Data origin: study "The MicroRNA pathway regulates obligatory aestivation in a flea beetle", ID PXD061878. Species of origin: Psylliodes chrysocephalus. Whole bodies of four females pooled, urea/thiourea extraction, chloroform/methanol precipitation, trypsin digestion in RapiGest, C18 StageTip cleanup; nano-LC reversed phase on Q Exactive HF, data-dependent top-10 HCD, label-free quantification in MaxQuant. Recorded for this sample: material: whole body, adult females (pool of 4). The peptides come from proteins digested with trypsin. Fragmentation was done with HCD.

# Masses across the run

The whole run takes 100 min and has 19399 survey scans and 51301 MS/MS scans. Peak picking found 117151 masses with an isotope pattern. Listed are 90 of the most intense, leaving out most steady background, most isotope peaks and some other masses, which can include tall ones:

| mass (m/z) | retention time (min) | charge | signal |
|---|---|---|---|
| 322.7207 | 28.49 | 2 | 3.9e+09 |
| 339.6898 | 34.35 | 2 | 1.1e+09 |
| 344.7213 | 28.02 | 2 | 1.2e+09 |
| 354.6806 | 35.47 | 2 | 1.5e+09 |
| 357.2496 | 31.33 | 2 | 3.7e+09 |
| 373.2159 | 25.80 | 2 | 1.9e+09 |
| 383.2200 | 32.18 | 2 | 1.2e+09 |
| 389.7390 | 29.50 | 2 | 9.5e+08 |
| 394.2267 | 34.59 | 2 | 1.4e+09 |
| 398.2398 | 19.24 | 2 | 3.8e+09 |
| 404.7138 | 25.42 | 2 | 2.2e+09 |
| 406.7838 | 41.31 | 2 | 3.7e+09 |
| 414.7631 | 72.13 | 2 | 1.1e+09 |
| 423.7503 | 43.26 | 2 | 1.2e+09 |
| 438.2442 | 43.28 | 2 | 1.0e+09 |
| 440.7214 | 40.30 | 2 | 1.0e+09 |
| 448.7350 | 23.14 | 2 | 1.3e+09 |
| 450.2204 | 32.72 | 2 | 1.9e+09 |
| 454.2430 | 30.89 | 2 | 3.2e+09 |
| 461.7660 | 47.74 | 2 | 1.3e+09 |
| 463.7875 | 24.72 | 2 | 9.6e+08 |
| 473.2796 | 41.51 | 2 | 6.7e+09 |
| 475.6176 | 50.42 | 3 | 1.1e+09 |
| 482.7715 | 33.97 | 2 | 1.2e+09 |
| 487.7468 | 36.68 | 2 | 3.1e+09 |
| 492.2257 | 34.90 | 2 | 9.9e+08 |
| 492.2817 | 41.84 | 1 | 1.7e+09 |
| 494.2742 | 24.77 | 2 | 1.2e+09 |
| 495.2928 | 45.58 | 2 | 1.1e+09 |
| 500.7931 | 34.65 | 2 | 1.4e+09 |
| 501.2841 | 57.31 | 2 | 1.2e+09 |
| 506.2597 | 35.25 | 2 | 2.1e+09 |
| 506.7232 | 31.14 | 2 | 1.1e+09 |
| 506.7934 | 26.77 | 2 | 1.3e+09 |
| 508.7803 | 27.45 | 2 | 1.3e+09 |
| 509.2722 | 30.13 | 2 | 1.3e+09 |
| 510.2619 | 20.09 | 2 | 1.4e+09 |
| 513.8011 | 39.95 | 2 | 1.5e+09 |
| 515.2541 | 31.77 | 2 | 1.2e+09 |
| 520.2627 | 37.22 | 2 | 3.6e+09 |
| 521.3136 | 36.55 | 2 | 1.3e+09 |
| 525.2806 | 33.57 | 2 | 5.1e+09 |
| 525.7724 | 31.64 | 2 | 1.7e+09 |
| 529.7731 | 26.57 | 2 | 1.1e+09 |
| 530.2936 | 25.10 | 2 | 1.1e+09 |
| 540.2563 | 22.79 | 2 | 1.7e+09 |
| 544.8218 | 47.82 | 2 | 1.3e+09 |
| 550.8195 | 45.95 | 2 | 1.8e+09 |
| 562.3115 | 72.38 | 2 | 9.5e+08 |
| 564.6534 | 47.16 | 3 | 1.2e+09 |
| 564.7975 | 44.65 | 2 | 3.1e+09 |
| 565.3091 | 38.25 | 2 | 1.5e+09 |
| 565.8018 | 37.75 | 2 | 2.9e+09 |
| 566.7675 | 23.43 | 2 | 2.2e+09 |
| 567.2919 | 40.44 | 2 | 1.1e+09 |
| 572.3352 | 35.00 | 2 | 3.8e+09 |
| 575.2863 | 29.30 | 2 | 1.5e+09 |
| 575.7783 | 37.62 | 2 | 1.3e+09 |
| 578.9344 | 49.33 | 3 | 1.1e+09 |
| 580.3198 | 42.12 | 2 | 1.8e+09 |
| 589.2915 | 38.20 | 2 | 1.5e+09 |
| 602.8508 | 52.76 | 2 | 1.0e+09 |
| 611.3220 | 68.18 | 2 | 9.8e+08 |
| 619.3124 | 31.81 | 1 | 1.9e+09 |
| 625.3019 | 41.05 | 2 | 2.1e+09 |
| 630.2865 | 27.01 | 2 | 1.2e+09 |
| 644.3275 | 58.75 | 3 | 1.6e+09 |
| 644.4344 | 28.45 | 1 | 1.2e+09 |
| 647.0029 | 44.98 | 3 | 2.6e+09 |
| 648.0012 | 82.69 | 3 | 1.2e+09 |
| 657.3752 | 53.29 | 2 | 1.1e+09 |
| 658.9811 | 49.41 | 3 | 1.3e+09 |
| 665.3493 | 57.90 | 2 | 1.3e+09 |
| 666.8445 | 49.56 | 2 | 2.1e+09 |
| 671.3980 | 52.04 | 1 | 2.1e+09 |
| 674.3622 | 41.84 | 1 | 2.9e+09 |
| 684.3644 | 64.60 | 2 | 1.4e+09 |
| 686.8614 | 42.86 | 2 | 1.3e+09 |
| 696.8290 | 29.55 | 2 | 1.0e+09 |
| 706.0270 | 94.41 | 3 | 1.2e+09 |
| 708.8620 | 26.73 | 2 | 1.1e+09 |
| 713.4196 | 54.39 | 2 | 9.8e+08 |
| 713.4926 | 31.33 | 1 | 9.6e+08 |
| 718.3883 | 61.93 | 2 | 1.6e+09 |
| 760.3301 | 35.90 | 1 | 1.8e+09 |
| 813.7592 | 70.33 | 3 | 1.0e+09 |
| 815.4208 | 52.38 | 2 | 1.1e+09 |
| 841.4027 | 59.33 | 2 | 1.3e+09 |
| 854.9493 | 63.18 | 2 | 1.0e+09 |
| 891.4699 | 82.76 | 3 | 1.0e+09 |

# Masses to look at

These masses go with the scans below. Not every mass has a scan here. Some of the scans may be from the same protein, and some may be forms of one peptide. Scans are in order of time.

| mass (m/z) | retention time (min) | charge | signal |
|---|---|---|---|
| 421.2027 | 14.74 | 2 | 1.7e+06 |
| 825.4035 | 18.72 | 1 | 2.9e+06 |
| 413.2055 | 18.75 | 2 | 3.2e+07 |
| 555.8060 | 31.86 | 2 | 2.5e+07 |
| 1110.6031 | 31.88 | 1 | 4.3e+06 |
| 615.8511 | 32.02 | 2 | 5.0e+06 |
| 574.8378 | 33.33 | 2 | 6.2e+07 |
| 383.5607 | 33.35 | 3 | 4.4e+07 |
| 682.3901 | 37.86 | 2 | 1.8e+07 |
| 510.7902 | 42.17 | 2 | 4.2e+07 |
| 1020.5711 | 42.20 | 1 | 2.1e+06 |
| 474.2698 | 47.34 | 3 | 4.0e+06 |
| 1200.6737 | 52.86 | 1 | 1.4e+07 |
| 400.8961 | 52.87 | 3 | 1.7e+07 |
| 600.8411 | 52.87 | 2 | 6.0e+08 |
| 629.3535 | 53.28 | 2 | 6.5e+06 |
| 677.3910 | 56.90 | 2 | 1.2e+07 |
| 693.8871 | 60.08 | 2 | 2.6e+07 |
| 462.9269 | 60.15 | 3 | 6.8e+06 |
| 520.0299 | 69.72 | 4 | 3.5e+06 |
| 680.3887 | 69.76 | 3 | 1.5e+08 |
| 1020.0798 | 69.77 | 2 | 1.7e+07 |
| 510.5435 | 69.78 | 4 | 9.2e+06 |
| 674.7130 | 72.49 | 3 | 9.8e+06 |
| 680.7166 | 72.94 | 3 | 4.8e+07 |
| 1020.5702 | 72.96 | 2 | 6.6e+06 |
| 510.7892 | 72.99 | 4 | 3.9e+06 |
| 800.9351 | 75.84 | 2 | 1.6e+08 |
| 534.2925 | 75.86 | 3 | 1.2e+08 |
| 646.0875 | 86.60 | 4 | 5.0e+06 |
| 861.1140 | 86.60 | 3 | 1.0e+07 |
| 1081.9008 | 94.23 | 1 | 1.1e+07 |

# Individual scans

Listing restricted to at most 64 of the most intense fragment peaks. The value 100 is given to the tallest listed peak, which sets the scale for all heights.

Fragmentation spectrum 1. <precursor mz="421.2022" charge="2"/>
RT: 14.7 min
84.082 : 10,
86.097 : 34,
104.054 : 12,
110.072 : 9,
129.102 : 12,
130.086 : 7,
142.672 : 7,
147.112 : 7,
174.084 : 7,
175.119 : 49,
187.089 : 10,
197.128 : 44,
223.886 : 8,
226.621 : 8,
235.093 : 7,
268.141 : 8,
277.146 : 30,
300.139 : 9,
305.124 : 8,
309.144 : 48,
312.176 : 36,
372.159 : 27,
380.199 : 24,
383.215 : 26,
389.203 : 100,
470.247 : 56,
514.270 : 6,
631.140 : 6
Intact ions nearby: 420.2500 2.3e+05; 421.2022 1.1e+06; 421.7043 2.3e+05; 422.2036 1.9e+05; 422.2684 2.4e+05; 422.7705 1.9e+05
Possible sequences:
#1 (pyro)-QIM(ox)SAHR | 99%
Protein: Oligomycin sensitivity conferral protein (PSYICH_LOCUS4849, A0A9P0CPJ2)
What each peak is: 175.119 y1 | 312.176 y2 | 383.215 y3 | 470.247 y4 | 309.144 y5++ | 372.159 b3 | 226.621 y4-H2O++ | 277.146 y5-CH4SO++ | 300.139 y5-H2O++ | 197.128 a2 | 389.203 precursor-CH4SO++ | 86.097 L/I immonium | 104.054 M immonium | 110.072 H immonium

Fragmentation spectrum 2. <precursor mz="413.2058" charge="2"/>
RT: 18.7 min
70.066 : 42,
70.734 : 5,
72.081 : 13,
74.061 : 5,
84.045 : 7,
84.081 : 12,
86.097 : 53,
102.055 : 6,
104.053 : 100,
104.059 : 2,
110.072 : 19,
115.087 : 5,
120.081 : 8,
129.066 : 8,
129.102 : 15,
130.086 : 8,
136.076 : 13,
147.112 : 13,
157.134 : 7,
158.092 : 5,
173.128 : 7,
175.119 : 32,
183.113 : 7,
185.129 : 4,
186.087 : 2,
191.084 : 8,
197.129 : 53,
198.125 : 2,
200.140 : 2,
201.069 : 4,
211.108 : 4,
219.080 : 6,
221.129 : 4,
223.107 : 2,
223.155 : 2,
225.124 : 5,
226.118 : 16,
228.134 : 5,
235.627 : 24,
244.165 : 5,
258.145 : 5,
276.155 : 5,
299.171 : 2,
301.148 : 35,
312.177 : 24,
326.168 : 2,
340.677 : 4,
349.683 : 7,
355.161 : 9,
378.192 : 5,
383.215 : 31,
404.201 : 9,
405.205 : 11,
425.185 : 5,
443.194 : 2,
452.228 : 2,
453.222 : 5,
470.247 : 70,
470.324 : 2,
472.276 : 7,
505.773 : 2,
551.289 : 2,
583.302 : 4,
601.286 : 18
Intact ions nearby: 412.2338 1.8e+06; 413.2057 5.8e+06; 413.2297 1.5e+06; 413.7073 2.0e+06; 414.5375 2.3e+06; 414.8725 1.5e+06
Relative to scan 1, the neutral mass is about 15.99 Da lighter. The peaks in common include scan 1's y1, y2, y3 and y4. Shifted by that mass, divided by the ion's charge: that scan's y5++ to 301.148.
Possible sequences:
#1 (pyro)-QIMSAHR | 99%
Protein: Oligomycin sensitivity conferral protein (PSYICH_LOCUS4849, A0A9P0CPJ2)
What each peak is: 175.119 y1 | 312.177 y2 | 383.215 y3 | 470.247 y4 | 235.627 y4++ | 601.286 y5 | 301.148 y5++ | 225.124 b2 | 443.194 b4 | 158.092 y1-NH3 | 453.222 y4-NH3 | 425.185 b4-H2O | 84.045 a1 | 197.129 a2 | 404.201 precursor-H2O++ | 191.084 MS-CO internal | 201.069 MS-H2O internal | 219.080 MS internal | 86.097 L/I immonium | 104.053 M immonium | 110.072 H immonium

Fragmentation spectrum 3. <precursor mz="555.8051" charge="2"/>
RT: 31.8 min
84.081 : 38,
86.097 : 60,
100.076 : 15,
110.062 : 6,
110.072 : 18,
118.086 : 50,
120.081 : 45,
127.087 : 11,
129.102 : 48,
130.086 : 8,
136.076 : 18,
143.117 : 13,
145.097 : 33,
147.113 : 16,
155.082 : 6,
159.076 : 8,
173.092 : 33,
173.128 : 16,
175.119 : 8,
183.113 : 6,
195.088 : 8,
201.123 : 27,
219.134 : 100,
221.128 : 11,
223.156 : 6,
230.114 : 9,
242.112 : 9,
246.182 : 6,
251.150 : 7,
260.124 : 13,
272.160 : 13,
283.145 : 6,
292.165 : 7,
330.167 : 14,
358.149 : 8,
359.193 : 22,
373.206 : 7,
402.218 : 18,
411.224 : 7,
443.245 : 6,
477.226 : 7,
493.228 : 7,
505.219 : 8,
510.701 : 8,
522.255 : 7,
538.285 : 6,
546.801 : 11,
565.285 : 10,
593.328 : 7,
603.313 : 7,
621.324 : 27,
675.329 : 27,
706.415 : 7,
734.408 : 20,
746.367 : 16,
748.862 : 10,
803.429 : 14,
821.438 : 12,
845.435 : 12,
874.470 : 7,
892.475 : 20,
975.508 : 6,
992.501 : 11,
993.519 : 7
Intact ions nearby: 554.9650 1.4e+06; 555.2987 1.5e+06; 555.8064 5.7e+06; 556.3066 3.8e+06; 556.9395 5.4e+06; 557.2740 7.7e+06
Possible sequences:
#1 KYTEVISATV | 99%
Protein: Oligomycin sensitivity conferral protein (PSYICH_LOCUS4849, A0A9P0CPJ2)
What each peak is: 118.086 y1 | 219.134 y2 | 292.165 b2 | 522.255 b4 | 621.324 b5 | 734.408 b6 | 821.438 b7 | 411.224 b7++ | 892.475 b8 | 993.519 b9 | 100.076 y1-H2O | 201.123 y2-H2O | 272.160 y3-H2O | 359.193 y4-H2O | 603.313 b5-H2O | 803.429 b7-H2O | 402.218 b7-H2O++ | 874.470 b8-H2O | 975.508 b9-H2O | 593.328 a5 | 706.415 a6 | 546.801 precursor-H2O++ | 145.097 AT-CO internal | 155.082 AT-H2O internal | 159.076 SA internal | 173.092 AT internal | 242.112 SAT-H2O internal | 260.124 SAT internal | 330.167 TEV internal | 373.206 ISAT internal | 493.228 YTEV internal | 84.081 K-NH3 immonium | 86.097 L/I immonium | 136.076 Y immonium

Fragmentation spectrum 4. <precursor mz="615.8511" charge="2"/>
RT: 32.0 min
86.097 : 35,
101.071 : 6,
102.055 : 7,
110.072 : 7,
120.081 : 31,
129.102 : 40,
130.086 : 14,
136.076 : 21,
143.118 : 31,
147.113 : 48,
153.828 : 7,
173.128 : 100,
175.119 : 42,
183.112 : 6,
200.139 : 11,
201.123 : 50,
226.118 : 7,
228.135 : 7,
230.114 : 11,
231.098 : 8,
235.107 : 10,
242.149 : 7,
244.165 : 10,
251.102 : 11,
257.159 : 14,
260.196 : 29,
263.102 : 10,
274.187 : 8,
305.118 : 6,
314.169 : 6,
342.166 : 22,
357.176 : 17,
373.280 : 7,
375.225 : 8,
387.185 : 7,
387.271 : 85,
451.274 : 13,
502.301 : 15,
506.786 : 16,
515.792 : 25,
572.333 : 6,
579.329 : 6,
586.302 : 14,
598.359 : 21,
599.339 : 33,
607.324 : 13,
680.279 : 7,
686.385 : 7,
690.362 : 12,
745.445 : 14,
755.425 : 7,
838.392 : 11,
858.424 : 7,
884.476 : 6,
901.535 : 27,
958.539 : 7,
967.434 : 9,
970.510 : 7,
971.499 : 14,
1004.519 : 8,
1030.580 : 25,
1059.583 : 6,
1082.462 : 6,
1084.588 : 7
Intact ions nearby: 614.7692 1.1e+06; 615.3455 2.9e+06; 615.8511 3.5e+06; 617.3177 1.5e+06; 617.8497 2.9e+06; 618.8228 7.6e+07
Possible sequences:
#1 SLEGVEKDLIK | 99%
Protein: Oligomycin sensitivity conferral protein (PSYICH_LOCUS4849, A0A9P0CPJ2)
What each peak is: 147.113 y1 | 260.196 y2 | 373.280 y3 | 745.445 y6 | 901.535 y8 | 451.274 y8++ | 1030.580 y9 | 515.792 y9++ | 572.333 y10++ | 201.123 b2 | 387.185 b4 | 858.424 b8 | 971.499 b9 | 1084.588 b10 | 129.102 y1-H2O | 130.086 y1-NH3 | 506.786 y9-H2O++ | 183.112 b2-H2O | 173.128 a2 | 86.097 L/I immonium | 102.055 E immonium

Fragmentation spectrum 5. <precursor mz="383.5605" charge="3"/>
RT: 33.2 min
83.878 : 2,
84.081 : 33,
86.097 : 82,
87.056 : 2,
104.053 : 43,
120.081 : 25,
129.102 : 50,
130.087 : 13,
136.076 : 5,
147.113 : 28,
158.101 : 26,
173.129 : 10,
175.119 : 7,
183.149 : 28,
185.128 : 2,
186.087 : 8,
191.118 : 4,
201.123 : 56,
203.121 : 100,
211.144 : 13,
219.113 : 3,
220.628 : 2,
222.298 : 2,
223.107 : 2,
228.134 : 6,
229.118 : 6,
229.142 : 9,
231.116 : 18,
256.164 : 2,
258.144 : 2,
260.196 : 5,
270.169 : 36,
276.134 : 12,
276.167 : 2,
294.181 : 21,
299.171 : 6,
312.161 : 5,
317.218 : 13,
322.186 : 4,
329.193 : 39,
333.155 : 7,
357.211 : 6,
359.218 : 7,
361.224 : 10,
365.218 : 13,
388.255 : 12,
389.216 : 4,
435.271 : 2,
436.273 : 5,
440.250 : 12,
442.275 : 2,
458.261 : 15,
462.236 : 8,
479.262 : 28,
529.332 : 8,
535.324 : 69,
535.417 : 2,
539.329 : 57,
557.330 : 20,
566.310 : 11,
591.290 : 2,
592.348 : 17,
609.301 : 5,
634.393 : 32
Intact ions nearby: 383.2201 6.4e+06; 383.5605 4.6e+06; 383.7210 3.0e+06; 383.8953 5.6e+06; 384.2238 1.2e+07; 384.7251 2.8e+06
Possible sequences:
#1 KLDTVINAFK | 99%
Protein: Oligomycin sensitivity conferral protein (PSYICH_LOCUS4849, A0A9P0CPJ2)
What each peak is: 147.113 y1 | 294.181 y2 | 365.218 y3 | 479.262 y4 | 592.348 y5 | 357.211 b3 | 458.261 b4 | 557.330 b5 | 129.102 y1-H2O | 130.087 y1-NH3 | 462.236 y4-NH3 | 440.250 b4-H2O | 220.628 b4-H2O++ | 529.332 a5 | 299.171 INA internal | 333.155 NAF internal | 84.081 K-NH3 immonium | 86.097 L/I immonium | 87.056 N immonium | 120.081 F immonium

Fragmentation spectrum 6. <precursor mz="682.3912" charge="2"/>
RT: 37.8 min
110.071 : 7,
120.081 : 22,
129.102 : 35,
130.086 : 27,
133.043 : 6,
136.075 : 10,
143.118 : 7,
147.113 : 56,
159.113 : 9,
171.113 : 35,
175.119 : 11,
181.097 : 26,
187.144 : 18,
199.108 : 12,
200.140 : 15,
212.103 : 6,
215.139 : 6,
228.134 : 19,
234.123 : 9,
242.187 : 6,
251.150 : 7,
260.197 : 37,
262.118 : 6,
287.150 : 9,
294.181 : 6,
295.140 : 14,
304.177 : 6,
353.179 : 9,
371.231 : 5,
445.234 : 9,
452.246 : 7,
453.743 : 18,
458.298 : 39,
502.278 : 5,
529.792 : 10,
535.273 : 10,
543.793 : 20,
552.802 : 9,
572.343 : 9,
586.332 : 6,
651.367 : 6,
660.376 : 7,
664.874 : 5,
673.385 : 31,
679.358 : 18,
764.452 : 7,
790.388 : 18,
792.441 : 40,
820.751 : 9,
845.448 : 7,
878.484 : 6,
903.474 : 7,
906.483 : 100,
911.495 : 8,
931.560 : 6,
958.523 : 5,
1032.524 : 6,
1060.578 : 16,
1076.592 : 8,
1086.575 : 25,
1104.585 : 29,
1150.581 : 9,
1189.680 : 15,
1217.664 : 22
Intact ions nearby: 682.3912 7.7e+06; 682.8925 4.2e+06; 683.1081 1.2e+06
Possible sequences:
#1 FREFVINPTIK | 99%
Protein: Oligomycin sensitivity conferral protein (PSYICH_LOCUS4849, A0A9P0CPJ2)
What each peak is: 147.113 y1 | 260.197 y2 | 458.298 y4 | 572.343 y5 | 931.560 y8 | 304.177 b2 | 679.358 b5 | 792.441 b6 | 906.483 b7 | 453.743 b7++ | 502.278 b8++ | 1104.585 b9 | 552.802 b9++ | 1217.664 b10 | 129.102 y1-H2O | 130.086 y1-NH3 | 242.187 y2-H2O | 287.150 b2-NH3 | 445.234 b7-NH3++ | 1086.575 b9-H2O | 543.793 b9-H2O++ | 878.484 a7 | 1076.592 a9 | 1189.680 a10 | 673.385 precursor-H2O++ | 171.113 PT-CO internal | 181.097 PT-H2O internal | 187.144 TI-CO internal | 199.108 PT internal | 200.140 IN-CO internal | 212.103 NP internal | 215.139 TI internal | 228.134 IN internal | 120.081 F immonium

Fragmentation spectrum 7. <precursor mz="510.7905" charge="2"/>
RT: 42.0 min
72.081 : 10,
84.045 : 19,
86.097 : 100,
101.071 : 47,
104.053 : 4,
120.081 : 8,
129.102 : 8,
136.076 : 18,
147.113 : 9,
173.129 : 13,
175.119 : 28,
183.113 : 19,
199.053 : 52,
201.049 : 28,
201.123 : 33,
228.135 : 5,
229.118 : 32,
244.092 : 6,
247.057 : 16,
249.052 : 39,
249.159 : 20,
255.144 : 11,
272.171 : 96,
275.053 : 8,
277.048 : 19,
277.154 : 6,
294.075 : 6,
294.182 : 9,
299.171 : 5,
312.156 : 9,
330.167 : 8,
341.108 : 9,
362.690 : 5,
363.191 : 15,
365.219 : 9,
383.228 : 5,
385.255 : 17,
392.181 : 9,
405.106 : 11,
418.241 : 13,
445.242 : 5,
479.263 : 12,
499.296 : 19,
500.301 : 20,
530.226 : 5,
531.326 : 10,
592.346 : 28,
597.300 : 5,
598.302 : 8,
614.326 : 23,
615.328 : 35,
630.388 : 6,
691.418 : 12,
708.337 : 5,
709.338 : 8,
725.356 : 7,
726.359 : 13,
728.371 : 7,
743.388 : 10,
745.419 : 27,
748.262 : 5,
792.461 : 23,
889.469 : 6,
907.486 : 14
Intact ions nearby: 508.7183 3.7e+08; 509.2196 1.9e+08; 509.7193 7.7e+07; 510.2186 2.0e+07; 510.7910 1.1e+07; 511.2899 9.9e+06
Relative to scan 5, the neutral mass is about 128.09 Da lighter. Shared peaks include scan 5's y1, y2, y3, y4 and y5. Shifted by that mass: that scan's b3 to 229.118 (b2 here), b4 to 330.167 (b3 here).
Possible sequences:
#1 LDTVINAFK | 99%
Protein: Oligomycin sensitivity conferral protein (PSYICH_LOCUS4849, A0A9P0CPJ2)
What each peak is: 147.113 y1 | 294.182 y2 | 365.219 y3 | 479.263 y4 | 592.346 y5 | 691.418 y6 | 792.461 y7 | 907.486 y8 | 229.118 b2 | 330.167 b3 | 129.102 y1-H2O | 277.154 y2-NH3 | 445.242 y8-H2O++ | 312.156 b3-H2O | 201.123 a2 | 299.171 INA internal | 72.081 V immonium | 86.097 L/I immonium | 120.081 F immonium
Looks chimeric with: LYDVLGVSR, charge 2, m/z 511.29; its peaks: 175.119 y1 | 392.181 b3 | 418.241 y4 | 531.326 y5 | 745.419 y7

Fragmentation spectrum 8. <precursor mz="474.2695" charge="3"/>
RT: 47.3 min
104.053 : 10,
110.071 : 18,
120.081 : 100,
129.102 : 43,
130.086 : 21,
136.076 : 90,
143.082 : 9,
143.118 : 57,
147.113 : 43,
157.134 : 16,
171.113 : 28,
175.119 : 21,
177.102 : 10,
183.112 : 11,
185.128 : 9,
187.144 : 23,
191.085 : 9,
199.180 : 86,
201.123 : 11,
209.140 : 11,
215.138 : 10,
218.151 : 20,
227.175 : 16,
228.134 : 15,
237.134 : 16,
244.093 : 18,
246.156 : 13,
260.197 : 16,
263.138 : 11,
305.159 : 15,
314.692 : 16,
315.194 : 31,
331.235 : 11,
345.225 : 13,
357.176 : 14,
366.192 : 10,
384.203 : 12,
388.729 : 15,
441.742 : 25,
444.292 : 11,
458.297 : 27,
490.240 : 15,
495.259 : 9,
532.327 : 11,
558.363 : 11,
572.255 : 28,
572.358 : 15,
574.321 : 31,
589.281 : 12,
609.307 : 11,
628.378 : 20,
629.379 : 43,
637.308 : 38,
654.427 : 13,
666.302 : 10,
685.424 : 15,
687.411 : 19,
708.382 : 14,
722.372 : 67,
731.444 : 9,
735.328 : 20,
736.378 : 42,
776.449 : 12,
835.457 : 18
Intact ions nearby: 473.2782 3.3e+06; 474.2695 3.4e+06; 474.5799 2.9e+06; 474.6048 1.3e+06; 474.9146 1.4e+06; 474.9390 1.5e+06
Relative to scan 6, the neutral mass is about 57.02 Da heavier. The peaks in common include scan 6's y1, y2 and y4. Shifted by that mass: that scan's b5 to 736.378.
Possible sequences:
#1 (cam)-FREFVINPTIK | 60%
#2 FRE(cam)FVINPTIK | 5%
The site of the modification is ambiguous.
Protein: Oligomycin sensitivity conferral protein (PSYICH_LOCUS4849, A0A9P0CPJ2), if the peptide is right
What each peak is (first sequence): 147.113 y1 | 260.197 y2 | 458.297 y4 | 685.424 y6 | 490.240 b3 | 637.308 b4 | 736.378 b5 | 129.102 y1-H2O | 130.086 y1-NH3 | 177.102 a1 | 708.382 a5 | 120.081 F immonium

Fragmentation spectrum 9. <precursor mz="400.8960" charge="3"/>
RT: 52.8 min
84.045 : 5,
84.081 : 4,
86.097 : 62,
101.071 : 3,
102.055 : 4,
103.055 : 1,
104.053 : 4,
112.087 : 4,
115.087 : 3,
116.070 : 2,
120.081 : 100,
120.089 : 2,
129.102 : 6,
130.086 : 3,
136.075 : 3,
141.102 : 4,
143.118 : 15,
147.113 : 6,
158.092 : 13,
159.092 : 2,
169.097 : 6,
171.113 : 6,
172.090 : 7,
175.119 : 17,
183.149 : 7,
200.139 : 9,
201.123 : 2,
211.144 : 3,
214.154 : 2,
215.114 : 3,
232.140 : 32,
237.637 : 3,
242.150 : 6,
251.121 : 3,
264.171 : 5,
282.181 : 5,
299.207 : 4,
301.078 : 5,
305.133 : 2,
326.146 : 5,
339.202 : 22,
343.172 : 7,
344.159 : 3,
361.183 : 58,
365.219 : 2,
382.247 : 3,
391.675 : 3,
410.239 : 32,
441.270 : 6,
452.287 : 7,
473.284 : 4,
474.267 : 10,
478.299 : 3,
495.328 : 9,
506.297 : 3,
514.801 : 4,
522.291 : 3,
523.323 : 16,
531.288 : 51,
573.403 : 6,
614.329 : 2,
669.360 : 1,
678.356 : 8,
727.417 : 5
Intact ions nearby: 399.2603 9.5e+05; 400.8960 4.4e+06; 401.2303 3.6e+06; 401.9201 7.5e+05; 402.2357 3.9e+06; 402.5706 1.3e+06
Possible sequences:
#1 APIQIFGIEGR | 99%
Protein: Oligomycin sensitivity conferral protein (PSYICH_LOCUS4849, A0A9P0CPJ2)
What each peak is: 175.119 y1 | 232.140 y2 | 361.183 y3 | 474.267 y4 | 237.637 y4++ | 531.288 y5 | 678.356 y6 | 169.097 b2 | 282.181 b3 | 410.239 b4 | 523.323 b5 | 727.417 b7 | 158.092 y1-NH3 | 215.114 y2-NH3 | 343.172 y3-H2O | 344.159 y3-NH3 | 172.090 y3-H2O++ | 264.171 b3-H2O | 506.297 b5-NH3 | 141.102 a2 | 382.247 a4 | 495.328 a5 | 143.118 GI-CO internal | 171.113 GI internal | 183.149 PI-CO internal | 211.144 PI internal | 214.154 IQ-CO internal | 242.150 IQ internal | 339.202 PIQ internal | 452.287 PIQI internal | 84.045 E-H2O immonium | 86.097 L/I immonium | 101.071 Q immonium | 102.055 E immonium | 112.087 R-NH3 immonium | 120.081 F immonium

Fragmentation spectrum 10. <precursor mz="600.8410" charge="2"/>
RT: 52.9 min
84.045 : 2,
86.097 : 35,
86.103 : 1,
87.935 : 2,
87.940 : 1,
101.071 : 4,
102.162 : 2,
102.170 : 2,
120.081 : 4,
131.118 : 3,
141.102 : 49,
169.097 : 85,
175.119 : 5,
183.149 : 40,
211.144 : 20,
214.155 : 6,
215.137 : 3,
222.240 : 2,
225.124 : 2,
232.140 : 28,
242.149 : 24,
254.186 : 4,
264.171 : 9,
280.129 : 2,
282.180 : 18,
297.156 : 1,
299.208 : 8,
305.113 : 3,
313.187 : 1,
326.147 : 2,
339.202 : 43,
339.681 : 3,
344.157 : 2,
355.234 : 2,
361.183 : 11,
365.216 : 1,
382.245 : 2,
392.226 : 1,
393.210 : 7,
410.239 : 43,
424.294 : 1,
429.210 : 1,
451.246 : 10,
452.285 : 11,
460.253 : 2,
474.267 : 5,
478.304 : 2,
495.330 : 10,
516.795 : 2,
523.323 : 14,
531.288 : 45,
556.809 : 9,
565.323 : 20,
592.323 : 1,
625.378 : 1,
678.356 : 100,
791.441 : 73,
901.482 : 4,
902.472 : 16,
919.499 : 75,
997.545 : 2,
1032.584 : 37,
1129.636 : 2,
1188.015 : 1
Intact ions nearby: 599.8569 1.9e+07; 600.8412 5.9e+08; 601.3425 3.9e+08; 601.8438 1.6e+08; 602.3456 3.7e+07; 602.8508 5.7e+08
Same neutral mass as scan 9, at another charge and at about the same time. Shared peaks include that scan's b4, b5, y1, y2, y3, y4, y5 and y6.
Possible sequences:
#1 APIQIFGIEGR | 99%
Protein: Oligomycin sensitivity conferral protein (PSYICH_LOCUS4849, A0A9P0CPJ2)
What each peak is: 175.119 y1 | 232.140 y2 | 361.183 y3 | 474.267 y4 | 531.288 y5 | 678.356 y6 | 339.681 y6++ | 791.441 y7 | 919.499 y8 | 460.253 y8++ | 1032.584 y9 | 516.795 y9++ | 1129.636 y10 | 565.323 y10++ | 169.097 b2 | 282.180 b3 | 410.239 b4 | 523.323 b5 | 344.157 y3-NH3 | 901.482 y8-H2O | 902.472 y8-NH3 | 451.246 y8-H2O++ | 556.809 y10-NH3++ | 264.171 b3-H2O | 392.226 b4-H2O | 393.210 b4-NH3 | 141.102 a2 | 254.186 a3 | 382.245 a4 | 495.330 a5 | 592.323 precursor-NH3++ | 183.149 PI-CO internal | 211.144 PI internal | 214.155 IQ-CO internal | 242.149 IQ internal | 339.202 PIQ internal | 355.234 IQI internal | 452.285 PIQI internal | 84.045 E-H2O immonium | 86.097 L/I immonium | 101.071 Q immonium | 120.081 F immonium

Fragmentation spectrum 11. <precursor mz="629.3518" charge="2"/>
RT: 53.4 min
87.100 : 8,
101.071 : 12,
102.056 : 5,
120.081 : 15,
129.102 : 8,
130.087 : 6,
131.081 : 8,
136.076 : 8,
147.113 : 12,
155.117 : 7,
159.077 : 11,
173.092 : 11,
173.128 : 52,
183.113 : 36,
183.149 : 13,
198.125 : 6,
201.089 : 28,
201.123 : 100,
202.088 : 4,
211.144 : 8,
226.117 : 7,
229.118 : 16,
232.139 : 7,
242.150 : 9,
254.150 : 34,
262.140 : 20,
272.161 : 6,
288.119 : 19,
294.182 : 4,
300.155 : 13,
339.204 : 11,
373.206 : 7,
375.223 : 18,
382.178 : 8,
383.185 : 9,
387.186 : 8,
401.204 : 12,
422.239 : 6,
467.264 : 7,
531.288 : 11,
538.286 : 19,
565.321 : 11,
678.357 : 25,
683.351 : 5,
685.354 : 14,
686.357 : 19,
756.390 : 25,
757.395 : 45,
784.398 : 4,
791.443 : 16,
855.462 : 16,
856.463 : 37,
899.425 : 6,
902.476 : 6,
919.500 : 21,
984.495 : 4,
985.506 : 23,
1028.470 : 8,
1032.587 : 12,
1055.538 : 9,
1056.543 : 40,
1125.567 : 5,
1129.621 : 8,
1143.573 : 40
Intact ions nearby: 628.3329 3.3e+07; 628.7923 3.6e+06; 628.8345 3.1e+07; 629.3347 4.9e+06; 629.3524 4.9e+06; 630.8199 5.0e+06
Against scan 10, the neutral mass is about 57.02 Da heavier. The peaks in common include scan 10's y2, y5, y6, y7, y8, y9, y10 and y10++. Moved by the same mass: that scan's b2 to 226.117, b3 to 339.204, b4 to 467.264.
Possible sequences:
#1 (cam)-APIQIFGIEGR | 85%
Protein: Oligomycin sensitivity conferral protein (PSYICH_LOCUS4849, A0A9P0CPJ2)
What each peak is: 232.139 y2 | 531.288 y5 | 678.357 y6 | 791.443 y7 | 919.500 y8 | 1032.587 y9 | 1129.621 y10 | 565.321 y10++ | 226.117 b2 | 339.204 b3 | 467.264 b4 | 902.476 y8-NH3 | 101.071 a1 | 198.125 a2 | 102.056 E immonium | 120.081 F immonium

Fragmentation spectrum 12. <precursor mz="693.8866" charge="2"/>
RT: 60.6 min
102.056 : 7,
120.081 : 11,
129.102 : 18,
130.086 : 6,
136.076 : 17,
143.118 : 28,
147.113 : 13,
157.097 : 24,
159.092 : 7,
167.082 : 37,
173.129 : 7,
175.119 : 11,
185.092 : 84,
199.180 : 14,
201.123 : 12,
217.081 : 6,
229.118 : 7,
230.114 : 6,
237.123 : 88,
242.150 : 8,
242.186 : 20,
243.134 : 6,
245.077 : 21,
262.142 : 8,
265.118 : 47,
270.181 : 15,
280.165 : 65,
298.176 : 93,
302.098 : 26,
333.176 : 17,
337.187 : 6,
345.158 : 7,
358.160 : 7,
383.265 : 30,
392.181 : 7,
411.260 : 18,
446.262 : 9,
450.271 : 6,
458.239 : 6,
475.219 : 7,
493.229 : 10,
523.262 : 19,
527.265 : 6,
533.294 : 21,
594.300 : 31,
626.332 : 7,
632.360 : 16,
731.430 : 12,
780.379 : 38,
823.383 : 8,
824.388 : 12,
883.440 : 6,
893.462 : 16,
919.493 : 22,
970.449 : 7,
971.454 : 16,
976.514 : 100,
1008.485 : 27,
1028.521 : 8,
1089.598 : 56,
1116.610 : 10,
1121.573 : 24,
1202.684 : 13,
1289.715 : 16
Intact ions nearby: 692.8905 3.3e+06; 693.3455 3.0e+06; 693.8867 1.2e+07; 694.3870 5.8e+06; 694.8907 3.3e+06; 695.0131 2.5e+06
Possible sequences:
#1 PSIIGGMVVSIADK | 99%
Protein: Oligomycin sensitivity conferral protein (PSYICH_LOCUS4849, A0A9P0CPJ2)
What each peak is: 147.113 y1 | 262.142 y2 | 333.176 y3 | 446.262 y4 | 533.294 y5 | 632.360 y6 | 731.430 y7 | 919.493 y9 | 976.514 y10 | 1089.598 y11 | 1202.684 y12 | 1289.715 y13 | 185.092 b2 | 298.176 b3 | 411.260 b4 | 129.102 y1-H2O | 130.086 y1-NH3 | 167.082 b2-H2O | 280.165 b3-H2O | 450.271 b5-H2O | 157.097 a2 | 270.181 a3 | 383.265 a4 | 173.129 SI-CO internal | 201.123 SI internal | 345.158 GGMV internal

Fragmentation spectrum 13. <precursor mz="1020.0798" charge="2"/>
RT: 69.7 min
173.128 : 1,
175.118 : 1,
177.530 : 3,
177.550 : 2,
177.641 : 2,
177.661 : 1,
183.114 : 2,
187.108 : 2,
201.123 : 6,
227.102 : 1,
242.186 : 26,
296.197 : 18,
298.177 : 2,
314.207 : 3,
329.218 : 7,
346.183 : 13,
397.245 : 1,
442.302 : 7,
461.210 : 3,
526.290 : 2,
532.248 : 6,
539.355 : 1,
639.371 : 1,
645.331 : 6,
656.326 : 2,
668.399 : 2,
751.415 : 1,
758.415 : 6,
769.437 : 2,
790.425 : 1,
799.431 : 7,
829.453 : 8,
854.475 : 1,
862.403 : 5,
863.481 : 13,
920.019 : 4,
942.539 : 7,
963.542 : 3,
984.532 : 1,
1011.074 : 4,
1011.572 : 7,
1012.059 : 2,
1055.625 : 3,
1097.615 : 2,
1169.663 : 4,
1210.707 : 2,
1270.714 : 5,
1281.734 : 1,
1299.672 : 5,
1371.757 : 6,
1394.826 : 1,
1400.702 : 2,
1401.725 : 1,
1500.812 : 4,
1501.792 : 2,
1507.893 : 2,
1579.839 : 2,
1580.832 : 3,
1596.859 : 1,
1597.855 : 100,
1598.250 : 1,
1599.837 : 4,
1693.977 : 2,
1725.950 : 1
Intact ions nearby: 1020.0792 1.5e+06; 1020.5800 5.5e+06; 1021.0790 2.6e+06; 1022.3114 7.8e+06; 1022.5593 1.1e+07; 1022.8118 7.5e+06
Possible sequences:
#1 ISLKPETTNLLALLADNGR | 99%
Protein: Oligomycin sensitivity conferral protein (PSYICH_LOCUS4849, A0A9P0CPJ2)
What each peak is: 175.118 y1 | 346.183 y3 | 461.210 y4 | 532.248 y5 | 645.331 y6 | 758.415 y7 | 829.453 y8 | 942.539 y9 | 1055.625 y10 | 1169.663 y11 | 1270.714 y12 | 1371.757 y13 | 1500.812 y14 | 1597.855 y15 | 799.431 y15++ | 1725.950 y16 | 863.481 y16++ | 920.019 y17++ | 963.542 y18++ | 201.123 b2 | 314.207 b3 | 442.302 b4 | 539.355 b5 | 668.399 b6 | 769.437 b7 | 984.532 b9 | 1097.615 b10 | 1210.707 b11 | 1281.734 b12 | 1394.826 b13 | 1693.977 b16 | 1579.839 y15-H2O | 1580.832 y15-NH3 | 790.425 y15-H2O++ | 854.475 y16-H2O++ | 183.114 b2-H2O | 296.197 b3-H2O | 173.128 a2 | 1011.074 precursor-H2O++ | 1011.572 precursor-NH3++ | 227.102 PE internal | 242.186 LK internal | 329.218 SLK internal | 656.326 PETTNL internal

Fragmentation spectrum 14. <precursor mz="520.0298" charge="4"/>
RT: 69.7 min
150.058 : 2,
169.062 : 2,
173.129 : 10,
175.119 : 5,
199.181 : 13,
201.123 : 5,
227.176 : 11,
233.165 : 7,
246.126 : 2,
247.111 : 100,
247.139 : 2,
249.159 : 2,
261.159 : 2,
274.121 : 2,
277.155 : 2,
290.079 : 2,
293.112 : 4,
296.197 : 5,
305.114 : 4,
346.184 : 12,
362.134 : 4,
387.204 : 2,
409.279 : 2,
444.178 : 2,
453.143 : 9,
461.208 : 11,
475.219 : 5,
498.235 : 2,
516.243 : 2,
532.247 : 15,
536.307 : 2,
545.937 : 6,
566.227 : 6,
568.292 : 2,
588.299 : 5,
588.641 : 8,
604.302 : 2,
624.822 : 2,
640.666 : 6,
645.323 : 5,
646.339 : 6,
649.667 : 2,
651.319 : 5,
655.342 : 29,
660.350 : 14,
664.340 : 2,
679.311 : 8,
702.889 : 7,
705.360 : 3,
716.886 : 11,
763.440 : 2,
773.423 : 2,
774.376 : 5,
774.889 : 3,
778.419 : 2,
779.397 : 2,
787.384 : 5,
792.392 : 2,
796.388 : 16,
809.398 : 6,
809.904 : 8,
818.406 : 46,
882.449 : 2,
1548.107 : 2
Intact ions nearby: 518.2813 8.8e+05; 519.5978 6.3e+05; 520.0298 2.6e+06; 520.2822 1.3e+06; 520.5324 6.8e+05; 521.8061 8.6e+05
Possible sequences: no confident match

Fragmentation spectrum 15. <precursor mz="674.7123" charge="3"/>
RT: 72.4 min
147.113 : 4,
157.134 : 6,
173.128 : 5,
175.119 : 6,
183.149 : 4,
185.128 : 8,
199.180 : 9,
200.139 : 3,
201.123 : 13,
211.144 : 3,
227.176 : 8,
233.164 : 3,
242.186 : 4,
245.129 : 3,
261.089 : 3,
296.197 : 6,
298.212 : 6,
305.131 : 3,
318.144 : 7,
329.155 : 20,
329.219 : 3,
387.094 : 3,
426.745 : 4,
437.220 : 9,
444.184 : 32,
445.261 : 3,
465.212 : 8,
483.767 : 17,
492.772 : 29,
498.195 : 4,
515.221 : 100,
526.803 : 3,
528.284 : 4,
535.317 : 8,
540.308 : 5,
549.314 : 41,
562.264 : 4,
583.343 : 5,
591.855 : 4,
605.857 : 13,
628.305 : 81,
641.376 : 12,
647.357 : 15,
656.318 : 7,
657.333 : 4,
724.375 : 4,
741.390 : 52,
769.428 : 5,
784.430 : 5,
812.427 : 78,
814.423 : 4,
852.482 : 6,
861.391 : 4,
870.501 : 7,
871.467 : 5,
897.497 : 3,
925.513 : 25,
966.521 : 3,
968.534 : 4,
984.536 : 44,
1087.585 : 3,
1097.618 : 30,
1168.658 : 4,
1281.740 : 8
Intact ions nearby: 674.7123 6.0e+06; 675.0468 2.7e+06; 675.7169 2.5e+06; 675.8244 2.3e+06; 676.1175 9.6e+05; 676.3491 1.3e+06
Compared with scan 13, this peptide measures about 17.03 Da lighter. The peaks in common include that scan's b2, b9, b10, b12 and y1. Shifted by that mass: scan 13's y3 to 329.155, y4 to 444.184, y5 to 515.221, y6 to 628.305, y7 to 741.390.
Possible sequences:
#1 ISLKPETTNLLALLADN(-nh3)GR | 75%
Protein: Oligomycin sensitivity conferral protein (PSYICH_LOCUS4849, A0A9P0CPJ2), if the peptide is right
What each peak is: 175.119 y1 | 329.155 y3 | 444.184 y4 | 515.221 y5 | 628.305 y6 | 741.390 y7 | 812.427 y8 | 925.513 y9 | 201.123 b2 | 870.501 b8 | 984.536 b9 | 492.772 b9++ | 1097.618 b10 | 549.314 b10++ | 605.857 b11++ | 1281.740 b12 | 641.376 b12++ | 498.195 y5-NH3 | 296.197 b3-H2O | 852.482 b8-H2O | 426.745 b8-H2O++ | 966.521 b9-H2O | 483.767 b9-H2O++ | 540.308 b10-H2O++ | 173.128 a2 | 157.134 LA-CO internal | 185.128 LA internal | 199.180 LL-CO internal | 227.176 LL internal | 242.186 LK internal | 298.212 LLA internal | 329.219 SLK internal

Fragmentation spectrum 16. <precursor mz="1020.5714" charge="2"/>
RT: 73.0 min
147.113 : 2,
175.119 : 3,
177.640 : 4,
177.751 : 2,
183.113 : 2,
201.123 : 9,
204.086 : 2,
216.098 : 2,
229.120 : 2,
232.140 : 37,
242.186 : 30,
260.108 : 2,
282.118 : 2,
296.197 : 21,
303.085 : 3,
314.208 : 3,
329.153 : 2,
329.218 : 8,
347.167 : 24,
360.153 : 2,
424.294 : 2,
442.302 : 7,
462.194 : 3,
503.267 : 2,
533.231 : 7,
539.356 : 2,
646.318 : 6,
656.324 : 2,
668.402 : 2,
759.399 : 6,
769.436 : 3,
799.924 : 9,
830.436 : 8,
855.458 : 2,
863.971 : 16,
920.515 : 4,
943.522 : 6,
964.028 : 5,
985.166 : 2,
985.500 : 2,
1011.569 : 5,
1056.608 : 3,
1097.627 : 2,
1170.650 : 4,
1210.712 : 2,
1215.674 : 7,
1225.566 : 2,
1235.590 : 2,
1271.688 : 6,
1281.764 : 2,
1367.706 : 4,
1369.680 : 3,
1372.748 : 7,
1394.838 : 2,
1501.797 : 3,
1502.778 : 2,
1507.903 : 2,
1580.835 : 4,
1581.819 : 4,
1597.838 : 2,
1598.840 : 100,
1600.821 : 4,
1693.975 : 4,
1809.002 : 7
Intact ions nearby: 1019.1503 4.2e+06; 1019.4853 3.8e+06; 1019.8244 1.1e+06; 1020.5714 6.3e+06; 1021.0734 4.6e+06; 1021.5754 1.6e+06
Relative to scan 13, this peptide measures about 0.98 Da heavier. Shared peaks include scan 13's b5, b6, b7, b10, b11, b13, b16 and y1. Moved by the same mass: scan 13's y3 to 347.167, y4 to 462.194, y5 to 533.231, y6 to 646.318, y7 to 759.399.
Possible sequences:
#1 ISLKPETTNLLALLADN(deam)GR | 99%
Protein: Oligomycin sensitivity conferral protein (PSYICH_LOCUS4849, A0A9P0CPJ2)
What each peak is: 175.119 y1 | 232.140 y2 | 347.167 y3 | 462.194 y4 | 533.231 y5 | 646.318 y6 | 759.399 y7 | 830.436 y8 | 943.522 y9 | 1056.608 y10 | 1170.650 y11 | 1271.688 y12 | 1372.748 y13 | 1501.797 y14 | 1598.840 y15 | 799.924 y15++ | 863.971 y16++ | 920.515 y17++ | 964.028 y18++ | 201.123 b2 | 314.208 b3 | 442.302 b4 | 539.356 b5 | 668.402 b6 | 769.436 b7 | 1097.627 b10 | 1210.712 b11 | 1394.838 b13 | 1507.903 b14 | 1693.975 b16 | 1809.002 b17 | 1580.835 y15-H2O | 1581.819 y15-NH3 | 855.458 y16-NH3++ | 183.113 b2-H2O | 296.197 b3-H2O | 424.294 b4-H2O | 1011.569 precursor-H2O++ | 216.098 TN internal | 242.186 LK internal | 329.218 SLK internal | 656.324 PETTNL internal

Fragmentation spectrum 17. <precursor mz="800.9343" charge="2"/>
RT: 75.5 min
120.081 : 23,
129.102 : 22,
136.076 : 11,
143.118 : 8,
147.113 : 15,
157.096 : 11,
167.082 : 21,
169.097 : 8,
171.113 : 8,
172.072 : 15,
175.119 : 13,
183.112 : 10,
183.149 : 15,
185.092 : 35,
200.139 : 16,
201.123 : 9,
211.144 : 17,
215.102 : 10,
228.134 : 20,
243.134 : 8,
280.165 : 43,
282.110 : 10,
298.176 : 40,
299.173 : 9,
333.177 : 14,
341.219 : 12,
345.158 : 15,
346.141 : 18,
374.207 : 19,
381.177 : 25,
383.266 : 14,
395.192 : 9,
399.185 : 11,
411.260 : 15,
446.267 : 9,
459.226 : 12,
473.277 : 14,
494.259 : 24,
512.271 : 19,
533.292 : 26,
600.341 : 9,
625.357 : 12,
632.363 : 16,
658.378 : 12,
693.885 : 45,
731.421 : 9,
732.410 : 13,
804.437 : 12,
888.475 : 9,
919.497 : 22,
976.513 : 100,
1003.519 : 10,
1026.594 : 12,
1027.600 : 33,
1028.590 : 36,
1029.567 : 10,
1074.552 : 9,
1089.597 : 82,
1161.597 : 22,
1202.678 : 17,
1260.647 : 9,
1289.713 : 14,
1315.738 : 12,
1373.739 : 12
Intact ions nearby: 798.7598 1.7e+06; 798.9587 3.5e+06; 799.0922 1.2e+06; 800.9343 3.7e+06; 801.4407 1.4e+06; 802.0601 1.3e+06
Relative to scan 12, the neutral mass is about 214.10 Da heavier. Recurring here: scan 12's y5, y6, y7, y9, y10, y11, y12 and y13. Moved by the same mass: scan 12's b2 to 399.185 (b4 here), b3 to 512.271 (b5 here), b4 to 625.357 (b6 here).
Possible sequences:
#1 VDPSIIGGMVVSIADK | 99%
Protein: Oligomycin sensitivity conferral protein (PSYICH_LOCUS4849, A0A9P0CPJ2)
What each peak is: 147.113 y1 | 333.177 y3 | 446.267 y4 | 533.292 y5 | 632.363 y6 | 731.421 y7 | 919.497 y9 | 976.513 y10 | 1089.597 y11 | 1202.678 y12 | 1289.713 y13 | 693.885 y14++ | 215.102 b2 | 399.185 b4 | 512.271 b5 | 625.357 b6 | 129.102 y1-H2O | 381.177 b4-H2O | 494.259 b5-H2O | 228.134 IGG internal | 280.165 PSI-H2O internal | 298.176 PSI internal | 341.219 IIGG internal | 345.158 GGMV internal | 411.260 PSII internal

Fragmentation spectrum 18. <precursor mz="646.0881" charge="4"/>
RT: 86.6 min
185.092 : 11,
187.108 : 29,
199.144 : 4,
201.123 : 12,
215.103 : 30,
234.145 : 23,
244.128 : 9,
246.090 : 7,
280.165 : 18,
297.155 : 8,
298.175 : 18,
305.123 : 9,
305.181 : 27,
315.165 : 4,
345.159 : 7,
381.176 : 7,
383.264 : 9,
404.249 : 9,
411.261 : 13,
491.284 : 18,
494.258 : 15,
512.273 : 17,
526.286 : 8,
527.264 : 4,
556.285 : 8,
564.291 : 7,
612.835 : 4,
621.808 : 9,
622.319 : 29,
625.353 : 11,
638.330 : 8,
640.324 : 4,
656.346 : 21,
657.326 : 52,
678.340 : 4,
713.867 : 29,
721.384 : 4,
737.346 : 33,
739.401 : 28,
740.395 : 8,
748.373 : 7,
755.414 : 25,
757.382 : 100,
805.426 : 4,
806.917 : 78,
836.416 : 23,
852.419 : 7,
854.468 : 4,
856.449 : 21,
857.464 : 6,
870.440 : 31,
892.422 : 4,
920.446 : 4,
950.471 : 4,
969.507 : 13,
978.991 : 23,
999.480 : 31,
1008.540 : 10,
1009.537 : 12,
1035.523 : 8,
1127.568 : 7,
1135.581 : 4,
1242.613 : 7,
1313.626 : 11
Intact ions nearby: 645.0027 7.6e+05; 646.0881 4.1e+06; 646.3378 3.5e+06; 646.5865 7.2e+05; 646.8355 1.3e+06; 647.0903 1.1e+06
Compared with scan 17, the neutral mass is about 980.47 Da heavier. The peaks in common include scan 17's b2, b5 and b6. Shifted by that mass: scan 17's y1 to 1127.568 (y10 here), y3 to 1313.626 (y12 here).
Possible sequences:
#1 VDPSIIGGMVVSIADKYVDMSVASK | 99%
Protein: Oligomycin sensitivity conferral protein (PSYICH_LOCUS4849, A0A9P0CPJ2)
What each peak is: 234.145 y2 | 305.181 y3 | 404.249 y4 | 491.284 y5 | 622.319 y6 | 737.346 y7 | 836.416 y8 | 999.480 y9 | 1127.568 y10 | 564.291 y10++ | 1242.613 y11 | 621.808 y11++ | 1313.626 y12 | 657.326 y12++ | 713.867 y13++ | 757.382 y14++ | 806.917 y15++ | 856.449 y16++ | 950.471 y18++ | 978.991 y19++ | 1035.523 y20++ | 1135.581 y22++ | 215.103 b2 | 512.273 b5 | 625.353 b6 | 739.401 b8 | 870.440 b9 | 969.507 b10 | 748.373 y14-H2O++ | 381.176 b4-H2O | 494.258 b5-H2O | 721.384 b8-H2O | 852.419 b9-H2O | 187.108 a2 | 185.092 PS internal | 199.144 VV internal | 201.123 SI internal | 244.128 DK internal | 246.090 GGM internal | 280.165 PSI-H2O internal | 298.175 PSI internal | 315.165 ADK internal | 345.159 GGMV internal | 411.261 PSII internal

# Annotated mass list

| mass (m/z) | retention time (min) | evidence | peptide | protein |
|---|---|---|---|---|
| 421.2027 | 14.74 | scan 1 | (pyro)-QIM(ox)SAHR | Oligomycin sensitivity conferral protein (A0A9P0CPJ2) |
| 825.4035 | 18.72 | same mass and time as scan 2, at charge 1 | (pyro)-QIMSAHR | Oligomycin sensitivity conferral protein (A0A9P0CPJ2) |
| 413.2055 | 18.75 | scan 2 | (pyro)-QIMSAHR | Oligomycin sensitivity conferral protein (A0A9P0CPJ2) |
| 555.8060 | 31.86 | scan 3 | KYTEVISATV | Oligomycin sensitivity conferral protein (A0A9P0CPJ2) |
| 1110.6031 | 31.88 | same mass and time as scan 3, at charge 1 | KYTEVISATV | Oligomycin sensitivity conferral protein (A0A9P0CPJ2) |
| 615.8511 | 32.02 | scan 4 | SLEGVEKDLIK | Oligomycin sensitivity conferral protein (A0A9P0CPJ2) |
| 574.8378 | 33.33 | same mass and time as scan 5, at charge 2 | KLDTVINAFK | Oligomycin sensitivity conferral protein (A0A9P0CPJ2) |
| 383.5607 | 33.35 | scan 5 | KLDTVINAFK | Oligomycin sensitivity conferral protein (A0A9P0CPJ2) |
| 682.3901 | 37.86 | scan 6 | FREFVINPTIK | Oligomycin sensitivity conferral protein (A0A9P0CPJ2) |
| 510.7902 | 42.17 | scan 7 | LDTVINAFK | Oligomycin sensitivity conferral protein (A0A9P0CPJ2) |
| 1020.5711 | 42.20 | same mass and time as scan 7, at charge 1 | LDTVINAFK | Oligomycin sensitivity conferral protein (A0A9P0CPJ2) |
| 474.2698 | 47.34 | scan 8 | (cam)-FREFVINPTIK (uncertain) | Oligomycin sensitivity conferral protein (A0A9P0CPJ2), if the peptide is right |
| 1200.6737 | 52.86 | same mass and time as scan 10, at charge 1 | APIQIFGIEGR | Oligomycin sensitivity conferral protein (A0A9P0CPJ2) |
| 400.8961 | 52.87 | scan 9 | APIQIFGIEGR | Oligomycin sensitivity conferral protein (A0A9P0CPJ2) |
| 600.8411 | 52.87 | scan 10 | APIQIFGIEGR | Oligomycin sensitivity conferral protein (A0A9P0CPJ2) |
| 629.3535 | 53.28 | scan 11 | (cam)-APIQIFGIEGR | Oligomycin sensitivity conferral protein (A0A9P0CPJ2) |
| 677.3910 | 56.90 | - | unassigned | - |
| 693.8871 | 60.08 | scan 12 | PSIIGGMVVSIADK | Oligomycin sensitivity conferral protein (A0A9P0CPJ2) |
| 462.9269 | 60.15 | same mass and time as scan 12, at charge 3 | PSIIGGMVVSIADK | Oligomycin sensitivity conferral protein (A0A9P0CPJ2) |
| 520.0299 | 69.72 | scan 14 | unassigned | - |
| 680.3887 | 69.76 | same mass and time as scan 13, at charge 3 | ISLKPETTNLLALLADNGR | Oligomycin sensitivity conferral protein (A0A9P0CPJ2) |
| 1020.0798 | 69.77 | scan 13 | ISLKPETTNLLALLADNGR | Oligomycin sensitivity conferral protein (A0A9P0CPJ2) |
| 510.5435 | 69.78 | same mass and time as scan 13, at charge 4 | ISLKPETTNLLALLADNGR | Oligomycin sensitivity conferral protein (A0A9P0CPJ2) |
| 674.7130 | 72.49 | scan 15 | ISLKPETTNLLALLADN(-nh3)GR (uncertain) | Oligomycin sensitivity conferral protein (A0A9P0CPJ2), if the peptide is right |
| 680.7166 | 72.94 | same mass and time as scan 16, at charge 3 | ISLKPETTNLLALLADN(deam)GR | Oligomycin sensitivity conferral protein (A0A9P0CPJ2) |
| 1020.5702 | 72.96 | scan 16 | ISLKPETTNLLALLADN(deam)GR | Oligomycin sensitivity conferral protein (A0A9P0CPJ2) |
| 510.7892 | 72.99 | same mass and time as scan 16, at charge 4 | ISLKPETTNLLALLADN(deam)GR | Oligomycin sensitivity conferral protein (A0A9P0CPJ2) |
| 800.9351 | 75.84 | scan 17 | VDPSIIGGMVVSIADK | Oligomycin sensitivity conferral protein (A0A9P0CPJ2) |
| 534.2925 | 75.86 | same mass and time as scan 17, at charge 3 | VDPSIIGGMVVSIADK | Oligomycin sensitivity conferral protein (A0A9P0CPJ2) |
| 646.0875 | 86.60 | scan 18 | VDPSIIGGMVVSIADKYVDMSVASK | Oligomycin sensitivity conferral protein (A0A9P0CPJ2) |
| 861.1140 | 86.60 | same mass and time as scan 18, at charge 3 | VDPSIIGGMVVSIADKYVDMSVASK | Oligomycin sensitivity conferral protein (A0A9P0CPJ2) |
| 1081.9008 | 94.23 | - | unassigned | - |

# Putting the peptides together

- Scans 1, 2, 3, 4, 5, 6, 7, 9, 10, 11, 12, 13, 16, 17 and 18: 11 peptides of Oligomycin sensitivity conferral protein (PSYICH_LOCUS4849, A0A9P0CPJ2). These scans cover residues 25-35, 49-59, 70-80, 95-113, 116-132, 173-197 and 200-209 of its 209 residues. Scans 8 and 15 may belong here too.